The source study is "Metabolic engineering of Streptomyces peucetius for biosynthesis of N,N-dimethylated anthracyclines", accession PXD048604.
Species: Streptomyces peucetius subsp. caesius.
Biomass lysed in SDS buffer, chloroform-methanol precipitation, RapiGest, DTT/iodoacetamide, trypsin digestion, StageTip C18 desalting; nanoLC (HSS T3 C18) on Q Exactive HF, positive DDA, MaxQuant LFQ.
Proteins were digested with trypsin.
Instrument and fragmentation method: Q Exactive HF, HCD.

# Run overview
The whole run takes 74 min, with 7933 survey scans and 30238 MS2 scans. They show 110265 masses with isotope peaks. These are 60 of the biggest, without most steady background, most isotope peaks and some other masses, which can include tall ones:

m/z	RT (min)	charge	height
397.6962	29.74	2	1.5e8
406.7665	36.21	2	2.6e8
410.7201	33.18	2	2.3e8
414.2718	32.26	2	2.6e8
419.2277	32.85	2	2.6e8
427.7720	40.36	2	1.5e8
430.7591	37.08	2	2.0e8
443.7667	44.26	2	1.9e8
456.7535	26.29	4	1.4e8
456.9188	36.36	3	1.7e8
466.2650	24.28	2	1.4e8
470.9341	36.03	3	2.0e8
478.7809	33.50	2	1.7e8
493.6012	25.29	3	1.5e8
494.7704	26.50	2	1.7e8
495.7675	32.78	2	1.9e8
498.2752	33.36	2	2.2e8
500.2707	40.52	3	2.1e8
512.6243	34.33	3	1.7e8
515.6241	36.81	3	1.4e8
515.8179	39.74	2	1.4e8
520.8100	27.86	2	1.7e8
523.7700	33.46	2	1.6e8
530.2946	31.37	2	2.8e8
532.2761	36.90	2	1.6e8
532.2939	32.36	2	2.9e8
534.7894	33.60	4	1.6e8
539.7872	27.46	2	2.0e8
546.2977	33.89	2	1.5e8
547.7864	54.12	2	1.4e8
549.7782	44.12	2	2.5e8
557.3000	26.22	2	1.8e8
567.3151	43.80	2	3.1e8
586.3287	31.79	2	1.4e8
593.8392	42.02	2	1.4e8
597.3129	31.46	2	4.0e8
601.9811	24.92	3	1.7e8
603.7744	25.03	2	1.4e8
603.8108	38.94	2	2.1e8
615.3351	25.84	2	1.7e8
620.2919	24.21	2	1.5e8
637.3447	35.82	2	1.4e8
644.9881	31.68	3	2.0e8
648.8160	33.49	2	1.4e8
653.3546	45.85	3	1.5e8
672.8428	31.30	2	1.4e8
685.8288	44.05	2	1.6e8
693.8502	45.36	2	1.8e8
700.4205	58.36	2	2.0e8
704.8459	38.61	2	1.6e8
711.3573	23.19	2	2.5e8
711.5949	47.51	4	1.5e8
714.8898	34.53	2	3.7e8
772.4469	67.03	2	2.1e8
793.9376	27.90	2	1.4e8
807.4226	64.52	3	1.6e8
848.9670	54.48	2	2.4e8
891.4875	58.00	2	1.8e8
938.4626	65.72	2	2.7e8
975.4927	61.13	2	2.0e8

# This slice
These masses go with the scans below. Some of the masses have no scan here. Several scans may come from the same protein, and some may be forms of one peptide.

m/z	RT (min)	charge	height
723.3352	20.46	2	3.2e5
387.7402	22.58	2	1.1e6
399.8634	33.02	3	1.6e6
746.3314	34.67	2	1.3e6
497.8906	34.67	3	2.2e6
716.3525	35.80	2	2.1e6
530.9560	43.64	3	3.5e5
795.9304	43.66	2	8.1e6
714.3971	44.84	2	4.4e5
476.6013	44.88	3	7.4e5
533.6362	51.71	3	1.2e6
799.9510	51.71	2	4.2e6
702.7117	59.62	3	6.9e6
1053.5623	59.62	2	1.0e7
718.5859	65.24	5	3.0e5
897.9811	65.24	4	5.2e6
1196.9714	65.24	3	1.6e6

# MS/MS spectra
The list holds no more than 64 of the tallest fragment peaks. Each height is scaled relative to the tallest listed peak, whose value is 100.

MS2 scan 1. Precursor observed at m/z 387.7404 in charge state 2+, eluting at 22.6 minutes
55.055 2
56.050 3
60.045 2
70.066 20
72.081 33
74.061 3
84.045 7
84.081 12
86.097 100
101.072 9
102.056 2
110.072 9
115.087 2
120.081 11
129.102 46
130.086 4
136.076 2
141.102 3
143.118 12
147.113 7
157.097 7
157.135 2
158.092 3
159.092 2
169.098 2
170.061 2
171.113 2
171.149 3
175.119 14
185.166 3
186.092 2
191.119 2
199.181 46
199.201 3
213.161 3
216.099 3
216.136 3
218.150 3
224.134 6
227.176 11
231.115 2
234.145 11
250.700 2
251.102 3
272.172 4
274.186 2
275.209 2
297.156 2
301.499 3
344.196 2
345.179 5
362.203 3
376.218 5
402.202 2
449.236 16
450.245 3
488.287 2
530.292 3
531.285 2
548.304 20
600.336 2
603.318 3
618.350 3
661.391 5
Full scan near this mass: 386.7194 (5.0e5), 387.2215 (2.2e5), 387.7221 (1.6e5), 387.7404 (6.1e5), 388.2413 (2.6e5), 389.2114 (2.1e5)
Peak labels:
y(1): 147.113
y(2): 234.145
y(3): 362.203
y(4): 449.236
y(5): 548.304
y(6): 661.391
b(2): 227.176
y(1)-18: 129.102
y(1)-17: 130.086
y(2)-18: 216.136
y(3)-18: 344.196
y(3)-17: 345.179
y(5)-18: 530.292
a(2): 199.181
LV-28 internal: 185.166
LV internal: 213.161
SQ internal: 216.099
VSQS internal: 402.202
imm. S: 60.045
imm. V: 72.081
imm. Q-17: 84.045
imm. K-17: 84.081
imm. L/I: 86.097
imm. Q: 101.072
Peptide matches:
1. LLVSQSK | 99%

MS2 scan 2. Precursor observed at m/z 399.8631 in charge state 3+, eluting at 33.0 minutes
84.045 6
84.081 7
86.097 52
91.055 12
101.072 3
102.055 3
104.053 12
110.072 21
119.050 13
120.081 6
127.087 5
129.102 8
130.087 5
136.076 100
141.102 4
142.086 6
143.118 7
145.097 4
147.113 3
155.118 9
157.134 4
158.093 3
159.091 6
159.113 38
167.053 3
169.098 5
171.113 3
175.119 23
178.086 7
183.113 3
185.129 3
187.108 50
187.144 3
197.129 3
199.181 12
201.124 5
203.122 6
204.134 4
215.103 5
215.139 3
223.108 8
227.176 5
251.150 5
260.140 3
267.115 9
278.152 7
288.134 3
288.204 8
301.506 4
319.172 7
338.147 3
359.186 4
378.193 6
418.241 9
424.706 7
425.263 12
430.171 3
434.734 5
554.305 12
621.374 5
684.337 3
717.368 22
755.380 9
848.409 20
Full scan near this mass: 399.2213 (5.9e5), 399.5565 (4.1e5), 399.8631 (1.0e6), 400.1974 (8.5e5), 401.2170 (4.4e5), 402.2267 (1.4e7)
Peak labels:
y(1): 175.119
y(2): 288.204
y(3): 425.263
y(4): 554.305
y(5): 717.368
y(5)(2+): 359.186
y(6): 848.409
y(6)(2+): 424.706
y(1)-17: 158.093
a(2): 223.108
SV-28 internal: 159.113
SV-18 internal: 169.098
SV internal: 187.108
HL internal: 251.150
YEH internal: 430.171
imm. E-18: 84.045
imm. L/I: 86.097
imm. E: 102.055
imm. M: 104.053
imm. H: 110.072
imm. Y: 136.076
Peptide matches:
1. YSVMYEHLR | 99%

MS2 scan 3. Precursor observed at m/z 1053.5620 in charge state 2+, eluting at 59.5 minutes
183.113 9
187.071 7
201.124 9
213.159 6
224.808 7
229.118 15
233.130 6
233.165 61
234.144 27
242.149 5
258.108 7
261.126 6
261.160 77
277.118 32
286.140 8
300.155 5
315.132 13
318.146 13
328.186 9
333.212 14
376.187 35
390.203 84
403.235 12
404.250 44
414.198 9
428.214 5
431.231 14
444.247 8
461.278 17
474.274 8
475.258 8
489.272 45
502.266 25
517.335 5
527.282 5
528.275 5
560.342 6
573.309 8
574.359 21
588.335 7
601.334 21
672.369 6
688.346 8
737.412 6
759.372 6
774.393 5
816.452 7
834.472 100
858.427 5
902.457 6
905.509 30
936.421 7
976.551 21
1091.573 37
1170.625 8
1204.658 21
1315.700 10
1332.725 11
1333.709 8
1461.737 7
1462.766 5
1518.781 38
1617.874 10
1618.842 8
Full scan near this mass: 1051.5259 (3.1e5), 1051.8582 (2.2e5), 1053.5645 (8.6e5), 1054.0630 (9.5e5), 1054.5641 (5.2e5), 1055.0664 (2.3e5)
Peak labels:
y(2): 234.144
y(3): 333.212
y(4): 404.250
y(5): 517.335
y(6): 574.359
y(7): 737.412
y(8): 834.472
y(9): 905.509
y(10): 976.551
y(11): 1091.573
y(12): 1204.658
y(13): 1332.725
y(14): 1461.737
y(15): 1518.781
y(16): 1617.874
b(2): 261.160
b(3): 390.203
b(4): 489.272
b(5): 588.335
b(7): 774.393
b(8): 902.457
y(8)-18: 816.452
y(13)-17: 1315.700
a(2): 233.165
a(4): 461.278
a(5): 560.342
GE internal: 187.071
EV-28 internal: 201.124
EV internal: 229.118
PY-28 internal: 233.130
QI internal: 242.149
EQ internal: 258.108
PY internal: 261.126
FE internal: 277.118
VGE internal: 286.140
IDA internal: 300.155
GEQ internal: 315.132
PYG internal: 318.146
EVV internal: 328.186
FEV internal: 376.187
VGEQ internal: 414.198
GEQI internal: 428.214
PYGI internal: 431.231
FEVV internal: 475.258
PYGIA internal: 502.266
PYGIAV internal: 601.334
Peptide matches:
1. LFEVVGEQIDAAPYGIAVSK | 99%

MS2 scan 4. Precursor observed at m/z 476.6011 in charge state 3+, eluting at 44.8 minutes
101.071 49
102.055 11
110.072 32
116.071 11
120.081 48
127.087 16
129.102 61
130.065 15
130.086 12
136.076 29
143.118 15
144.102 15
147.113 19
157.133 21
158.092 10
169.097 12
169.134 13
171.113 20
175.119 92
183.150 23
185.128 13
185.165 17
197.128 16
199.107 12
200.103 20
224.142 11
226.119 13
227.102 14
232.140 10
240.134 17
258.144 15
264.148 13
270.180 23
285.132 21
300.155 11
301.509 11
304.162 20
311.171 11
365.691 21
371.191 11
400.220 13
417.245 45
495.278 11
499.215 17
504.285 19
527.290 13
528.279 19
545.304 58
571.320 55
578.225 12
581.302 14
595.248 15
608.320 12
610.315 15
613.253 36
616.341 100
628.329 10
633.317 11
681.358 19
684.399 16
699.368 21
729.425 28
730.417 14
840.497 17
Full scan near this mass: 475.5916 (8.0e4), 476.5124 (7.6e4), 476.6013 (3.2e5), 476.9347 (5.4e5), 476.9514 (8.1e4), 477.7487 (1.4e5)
Peak labels:
y(1): 175.119
y(2): 304.162
y(3): 417.245
y(4): 545.304
y(5): 616.341
y(6): 729.425
b(2): 258.144
b(6): 628.329
b(7): 699.368
y(1)-17: 158.092
y(3)-17: 400.220
y(4)-18: 527.290
y(4)-17: 528.279
y(4)-18(2+): 264.148
b(2)-18: 240.134
b(3)-18: 311.171
b(6)-18: 610.315
b(7)-18: 681.358
a(1): 102.055
ALD internal: 300.155
QIE internal: 371.191
imm. Q: 101.071
Peptide matches:
1. EKALDAALAQIER | 99%
Apparently also in the isolation window: IGVLPEGLR (2+), giving b(2) 171.113, b(3) 270.180, y(5) 571.320, y(6) 684.399, y(8) 840.497

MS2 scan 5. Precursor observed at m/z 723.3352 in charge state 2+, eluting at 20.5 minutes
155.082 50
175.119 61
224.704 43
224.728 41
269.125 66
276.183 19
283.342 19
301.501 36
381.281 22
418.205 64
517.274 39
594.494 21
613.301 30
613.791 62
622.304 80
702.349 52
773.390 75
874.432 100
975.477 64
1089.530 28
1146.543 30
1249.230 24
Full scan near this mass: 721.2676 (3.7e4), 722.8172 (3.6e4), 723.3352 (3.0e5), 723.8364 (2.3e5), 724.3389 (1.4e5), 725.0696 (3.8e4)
Peak labels:
y(1): 175.119
y(4): 418.205
y(5): 517.274
y(7): 702.349
y(8): 773.390
y(9): 874.432
y(10): 975.477
y(11): 1089.530
y(12): 1146.543
y(13)(2+): 622.304
y(13)-18(2+): 613.301
y(13)-17(2+): 613.791
PG internal: 155.082
PGN internal: 269.125
Peptide matches:
1. SDPGNTTANAVGADR | 99%

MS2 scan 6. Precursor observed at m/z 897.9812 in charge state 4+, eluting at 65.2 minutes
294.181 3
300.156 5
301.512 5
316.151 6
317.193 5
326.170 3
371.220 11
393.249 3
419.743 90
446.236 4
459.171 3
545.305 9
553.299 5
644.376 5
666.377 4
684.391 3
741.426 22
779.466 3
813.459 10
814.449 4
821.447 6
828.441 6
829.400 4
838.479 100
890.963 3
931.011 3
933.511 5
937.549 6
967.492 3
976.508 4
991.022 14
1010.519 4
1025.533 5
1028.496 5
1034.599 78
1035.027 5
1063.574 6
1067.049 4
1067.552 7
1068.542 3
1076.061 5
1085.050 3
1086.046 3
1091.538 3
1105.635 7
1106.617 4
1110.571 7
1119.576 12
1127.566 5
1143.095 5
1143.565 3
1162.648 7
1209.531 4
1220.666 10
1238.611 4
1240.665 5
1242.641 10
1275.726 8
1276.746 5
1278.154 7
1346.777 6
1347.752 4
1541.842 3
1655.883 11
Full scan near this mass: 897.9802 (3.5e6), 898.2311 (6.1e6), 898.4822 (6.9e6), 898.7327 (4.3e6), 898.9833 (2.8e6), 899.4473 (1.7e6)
Peak labels:
y(3): 317.193
y(4): 446.236
y(5): 545.305
y(6): 644.376
y(7): 741.426
y(7)(2+): 371.220
y(8): 838.479
y(8)(2+): 419.743
y(9): 937.549
y(10): 1034.599
y(11): 1105.635
y(12): 1220.666
b(7): 684.391
b(10): 1063.574
b(11): 1162.648
b(12): 1275.726
b(13): 1346.777
b(16): 1655.883
b(16)(2+): 828.441
b(18)(2+): 933.511
b(19)(2+): 991.022
b(21)(2+): 1085.050
b(24)(2+): 1242.641
b(25)(2+): 1278.154
y(8)-17: 821.447
b(6)-18: 553.299
b(7)-18: 666.377
b(8)-18: 779.466
b(20)-18(2+): 1025.533
b(21)-18(2+): 1076.061
b(22)-18(2+): 1119.576
PVP internal: 294.181
LDA internal: 300.156
LDS internal: 316.151
DPL internal: 326.170
VPPV internal: 393.249
Peptide matches:
1. TVLDAALLHEVIAGHDPLDSTSIDAPVPPVVEAAR | 99%

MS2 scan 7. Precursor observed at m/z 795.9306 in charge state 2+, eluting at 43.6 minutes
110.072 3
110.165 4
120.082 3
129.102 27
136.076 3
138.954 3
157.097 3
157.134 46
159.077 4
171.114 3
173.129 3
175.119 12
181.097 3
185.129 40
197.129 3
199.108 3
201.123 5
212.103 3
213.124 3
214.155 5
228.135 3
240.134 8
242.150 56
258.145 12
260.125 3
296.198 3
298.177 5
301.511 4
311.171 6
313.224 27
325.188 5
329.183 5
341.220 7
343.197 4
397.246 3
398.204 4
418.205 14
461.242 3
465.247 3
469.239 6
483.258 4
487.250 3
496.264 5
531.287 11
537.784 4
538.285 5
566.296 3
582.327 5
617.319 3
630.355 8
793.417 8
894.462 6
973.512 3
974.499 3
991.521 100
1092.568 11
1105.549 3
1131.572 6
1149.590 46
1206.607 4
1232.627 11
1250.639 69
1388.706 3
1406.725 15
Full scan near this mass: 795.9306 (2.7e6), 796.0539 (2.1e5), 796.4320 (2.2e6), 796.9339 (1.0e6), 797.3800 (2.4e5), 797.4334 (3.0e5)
Peak labels:
y(1): 175.119
y(4): 418.205
y(5): 531.287
y(6): 630.355
y(7): 793.417
y(8): 894.462
y(9): 991.521
y(9)(2+): 496.264
y(10): 1092.568
y(11): 1149.590
y(12): 1250.639
y(14): 1406.725
b(2): 185.129
b(3): 242.150
b(4): 341.220
y(9)-18: 973.512
y(9)-17: 974.499
y(10)-18(2+): 537.784
y(11)-18: 1131.572
y(11)-18(2+): 566.296
y(12)-18: 1232.627
y(14)-18: 1388.706
b(7)-18: 582.327
a(2): 157.134
a(3): 214.155
a(4): 313.224
GV-28 internal: 129.102
GV internal: 157.097
TG internal: 159.077
IG internal: 171.114
VT-28 internal: 173.129
TP-18 internal: 181.097
TP internal: 199.108
VT internal: 201.123
IGG internal: 228.135
GVT-18 internal: 240.134
GVT internal: 258.145
TGT internal: 260.125
PTYV internal: 461.242
imm. Y: 136.076
y(10)-18(2+) iso1: 538.285
Peptide matches:
1. AIGVTGTPTYVIGGER | 99%

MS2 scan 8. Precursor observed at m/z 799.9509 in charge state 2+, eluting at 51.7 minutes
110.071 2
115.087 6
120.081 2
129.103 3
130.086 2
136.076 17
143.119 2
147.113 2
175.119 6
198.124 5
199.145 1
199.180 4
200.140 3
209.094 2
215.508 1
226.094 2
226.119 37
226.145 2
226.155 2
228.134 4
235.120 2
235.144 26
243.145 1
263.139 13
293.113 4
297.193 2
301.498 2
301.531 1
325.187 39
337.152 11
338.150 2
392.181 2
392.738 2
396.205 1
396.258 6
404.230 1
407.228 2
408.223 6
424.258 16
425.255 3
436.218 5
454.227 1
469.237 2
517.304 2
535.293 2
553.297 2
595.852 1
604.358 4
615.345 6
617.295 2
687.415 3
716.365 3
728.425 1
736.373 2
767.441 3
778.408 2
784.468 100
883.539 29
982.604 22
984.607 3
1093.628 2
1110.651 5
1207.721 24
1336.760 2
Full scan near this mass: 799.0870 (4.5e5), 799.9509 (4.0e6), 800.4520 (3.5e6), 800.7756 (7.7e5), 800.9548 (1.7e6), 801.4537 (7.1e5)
Peak labels:
y(1): 175.119
y(3): 404.230
y(4): 517.304
y(6): 687.415
y(7): 784.468
y(7)(2+): 392.738
y(8): 883.539
y(9): 982.604
y(10): 1110.651
y(11): 1207.721
y(11)(2+): 604.358
y(12): 1336.760
b(2): 263.139
b(3): 392.181
b(5): 617.295
b(6): 716.365
y(7)-17: 767.441
y(10)-17: 1093.628
y(11)-17(2+): 595.852
a(2): 235.144
PQ-28 internal: 198.124
VV internal: 199.145
QV-28 internal: 200.140
PQ internal: 226.119
QV internal: 228.134
YE internal: 293.113
PQV internal: 325.187
PQVV internal: 424.258
EPQV internal: 454.227
imm. Y: 136.076
Peptide matches:
1. VYEPQVVPGLLQTR | 99%

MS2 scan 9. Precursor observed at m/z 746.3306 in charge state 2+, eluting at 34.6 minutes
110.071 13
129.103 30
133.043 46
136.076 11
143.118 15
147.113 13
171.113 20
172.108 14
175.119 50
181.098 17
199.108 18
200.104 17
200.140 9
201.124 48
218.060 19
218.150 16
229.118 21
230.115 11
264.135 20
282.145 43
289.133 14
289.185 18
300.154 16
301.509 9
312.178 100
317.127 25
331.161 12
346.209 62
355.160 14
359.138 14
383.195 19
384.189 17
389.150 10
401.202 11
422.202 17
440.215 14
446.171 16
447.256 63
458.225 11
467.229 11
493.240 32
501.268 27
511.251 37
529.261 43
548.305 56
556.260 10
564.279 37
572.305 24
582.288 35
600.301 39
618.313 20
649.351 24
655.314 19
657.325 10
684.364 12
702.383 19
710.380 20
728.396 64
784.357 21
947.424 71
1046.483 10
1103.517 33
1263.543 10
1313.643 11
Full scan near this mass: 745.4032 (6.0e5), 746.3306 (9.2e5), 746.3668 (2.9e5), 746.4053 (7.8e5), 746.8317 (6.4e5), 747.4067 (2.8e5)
Peak labels:
y(1): 175.119
y(2): 312.178
y(5): 655.314
y(6): 784.357
y(7): 947.424
y(8): 1046.483
y(9): 1103.517
y(10): 1263.543
b(2): 229.118
b(3): 389.150
b(4): 446.171
a(2): 201.124
C(+57.02)GV internal: 317.127
imm. H: 110.071
imm. C(cam): 133.043
imm. Y: 136.076
Peptide matches:
1. DLC(+57.02)GVYEVEDHR | 99%

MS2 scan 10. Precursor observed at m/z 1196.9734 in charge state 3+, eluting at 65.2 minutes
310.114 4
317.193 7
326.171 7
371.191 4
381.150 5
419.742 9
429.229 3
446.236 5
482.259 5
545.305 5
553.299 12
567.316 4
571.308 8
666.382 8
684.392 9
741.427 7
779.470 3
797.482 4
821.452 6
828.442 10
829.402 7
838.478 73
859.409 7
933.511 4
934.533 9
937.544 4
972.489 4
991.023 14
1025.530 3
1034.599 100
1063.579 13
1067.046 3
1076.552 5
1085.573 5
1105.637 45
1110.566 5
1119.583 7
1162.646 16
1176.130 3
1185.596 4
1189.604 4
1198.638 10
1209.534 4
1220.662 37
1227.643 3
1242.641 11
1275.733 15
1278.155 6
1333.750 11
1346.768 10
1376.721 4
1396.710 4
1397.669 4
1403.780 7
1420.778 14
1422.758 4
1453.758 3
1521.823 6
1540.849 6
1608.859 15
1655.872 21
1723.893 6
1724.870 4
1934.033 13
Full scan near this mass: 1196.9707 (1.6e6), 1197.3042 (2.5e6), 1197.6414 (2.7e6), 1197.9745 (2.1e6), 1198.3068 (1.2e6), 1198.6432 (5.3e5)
The same neutral mass as scan 6, in a different charge state and at about the same time. The peaks in common include scan 6's y(5), y(7), y(8), y(8)(2+), y(9), y(10), y(11) and y(12).
Peak labels:
y(3): 317.193
y(4): 446.236
y(5): 545.305
y(7): 741.427
y(8): 838.478
y(8)(2+): 419.742
y(9): 937.544
y(10): 1034.599
y(11): 1105.637
y(12): 1220.662
y(13): 1333.750
y(14): 1420.778
y(15): 1521.823
y(16): 1608.859
y(17): 1723.893
y(19): 1934.033
y(27)(2+): 1396.710
b(6): 571.308
b(7): 684.392
b(8): 797.482
b(9): 934.533
b(10): 1063.579
b(11): 1162.646
b(12): 1275.733
b(13): 1346.768
b(14): 1403.780
b(15): 1540.849
b(16): 1655.872
b(16)(2+): 828.442
b(18)(2+): 933.511
b(19)(2+): 991.023
b(24)(2+): 1242.641
b(25)(2+): 1278.155
y(8)-17: 821.452
b(5)-18: 482.259
b(6)-18: 553.299
b(7)-18: 666.382
b(8)-18: 779.470
b(20)-18(2+): 1025.530
b(22)-18(2+): 1119.583
GHD internal: 310.114
DPL internal: 326.171
LDAA internal: 371.191
AGHD internal: 381.150
PVVEAA internal: 567.316
Peptide matches:
1. TVLDAALLHEVIAGHDPLDSTSIDAPVPPVVEAAR | 99%

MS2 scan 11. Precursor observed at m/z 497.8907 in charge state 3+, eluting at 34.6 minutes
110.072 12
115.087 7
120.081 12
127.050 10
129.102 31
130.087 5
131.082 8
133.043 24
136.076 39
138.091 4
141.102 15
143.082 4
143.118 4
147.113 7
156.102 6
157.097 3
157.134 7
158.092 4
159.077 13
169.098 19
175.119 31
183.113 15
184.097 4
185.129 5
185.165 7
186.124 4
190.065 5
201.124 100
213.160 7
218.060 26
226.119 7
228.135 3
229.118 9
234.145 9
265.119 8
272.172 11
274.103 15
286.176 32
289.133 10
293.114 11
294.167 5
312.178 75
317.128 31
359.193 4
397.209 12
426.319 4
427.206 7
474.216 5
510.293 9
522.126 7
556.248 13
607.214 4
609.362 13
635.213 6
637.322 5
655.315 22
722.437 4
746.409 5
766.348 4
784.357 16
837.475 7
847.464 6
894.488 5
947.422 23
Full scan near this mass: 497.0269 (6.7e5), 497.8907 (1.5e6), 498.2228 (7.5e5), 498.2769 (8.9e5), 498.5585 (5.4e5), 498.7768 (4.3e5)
The same neutral mass as scan 9, at another charge and at about the same time. Shared peaks include scan 9's b(2), y(1), y(2), y(5), y(6) and y(7).
Peak labels:
y(1): 175.119
y(2): 312.178
y(3): 427.206
y(4): 556.248
y(5): 655.315
y(6): 784.357
y(7): 947.422
y(7)(2+): 474.216
b(2): 229.118
y(1)-17: 158.092
y(2)-18: 294.167
y(6)-18: 766.348
a(2): 201.124
GV-28 internal: 129.102
GV internal: 157.097
C(+57.02)G-28 internal: 190.065
C(+57.02)G internal: 218.060
YE-28 internal: 265.119
YE internal: 293.114
C(+57.02)GV internal: 317.128
imm. H: 110.072
imm. C(cam): 133.043
imm. Y: 136.076
Peptide matches:
1. DLC(+57.02)GVYEVEDHR | 99%

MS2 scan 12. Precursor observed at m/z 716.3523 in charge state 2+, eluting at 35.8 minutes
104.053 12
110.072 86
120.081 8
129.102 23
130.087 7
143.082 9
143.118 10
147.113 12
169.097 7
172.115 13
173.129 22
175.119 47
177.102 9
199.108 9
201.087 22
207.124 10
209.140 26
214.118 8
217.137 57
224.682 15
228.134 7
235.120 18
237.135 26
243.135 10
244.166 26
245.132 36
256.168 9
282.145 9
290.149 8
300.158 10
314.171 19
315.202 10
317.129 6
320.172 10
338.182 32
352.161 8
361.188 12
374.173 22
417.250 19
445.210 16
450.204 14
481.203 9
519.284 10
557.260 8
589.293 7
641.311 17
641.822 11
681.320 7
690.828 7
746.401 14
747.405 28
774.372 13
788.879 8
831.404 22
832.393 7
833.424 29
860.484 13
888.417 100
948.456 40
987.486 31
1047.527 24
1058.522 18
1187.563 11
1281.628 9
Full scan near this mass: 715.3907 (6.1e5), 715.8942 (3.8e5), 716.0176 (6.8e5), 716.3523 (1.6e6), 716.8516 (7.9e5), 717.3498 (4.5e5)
Peak labels:
y(1): 175.119
y(3): 417.250
y(5): 589.293
y(8): 774.372
y(9): 831.404
y(10): 888.417
y(11): 987.486
y(12): 1058.522
y(13): 1187.563
b(2): 245.132
b(3): 374.173
b(4): 445.210
y(14)-18(2+): 641.822
a(2): 217.137
VGG internal: 214.118
AVG internal: 228.134
EAV-18 internal: 282.145
EAV internal: 300.158
LEA internal: 314.171
imm. M: 104.053
Peptide matches:
1. MLEAVGGGGAGDLER | 99%

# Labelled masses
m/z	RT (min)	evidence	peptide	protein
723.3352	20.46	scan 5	SDPGNTTANAVGADR	-
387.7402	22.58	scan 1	LLVSQSK	Helix-turn-helix domain-containing protein (A0ABY6I7K5)
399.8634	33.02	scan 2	YSVMYEHLR	Helix-turn-helix domain-containing protein (A0ABY6I7K5)
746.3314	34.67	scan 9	DLC(+57.02)GVYEVEDHR	Helix-turn-helix domain-containing protein (A0ABY6I7K5)
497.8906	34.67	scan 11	DLC(+57.02)GVYEVEDHR	Helix-turn-helix domain-containing protein (A0ABY6I7K5)
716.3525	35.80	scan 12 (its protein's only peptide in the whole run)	MLEAVGGGGAGDLER	Uncharacterized protein (A0ABY6ICM6) (rests on one peptide)
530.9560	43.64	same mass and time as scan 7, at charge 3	AIGVTGTPTYVIGGER	-
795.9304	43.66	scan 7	AIGVTGTPTYVIGGER	-
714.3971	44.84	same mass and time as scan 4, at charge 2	EKALDAALAQIER	recA
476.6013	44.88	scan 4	EKALDAALAQIER	recA
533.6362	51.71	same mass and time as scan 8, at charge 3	VYEPQVVPGLLQTR	Helix-turn-helix domain-containing protein (A0ABY6I7K5)
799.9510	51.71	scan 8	VYEPQVVPGLLQTR	Helix-turn-helix domain-containing protein (A0ABY6I7K5)
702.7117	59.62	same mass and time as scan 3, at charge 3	LFEVVGEQIDAAPYGIAVSK	-
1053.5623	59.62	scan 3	LFEVVGEQIDAAPYGIAVSK	-
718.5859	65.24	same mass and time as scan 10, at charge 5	TVLDAALLHEVIAGHDPLDSTSIDAPVPPVVEAAR	-
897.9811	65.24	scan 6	TVLDAALLHEVIAGHDPLDSTSIDAPVPPVVEAAR	-
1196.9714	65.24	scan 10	TVLDAALLHEVIAGHDPLDSTSIDAPVPPVVEAAR	-

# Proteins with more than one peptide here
- Scans 1, 2, 8, 9 and 11: 4 peptides of Helix-turn-helix domain-containing protein (OGH68_15385, A0ABY6I7K5). These scans cover residues 36-42, 60-71, 112-125 and 255-263 of its 289 residues.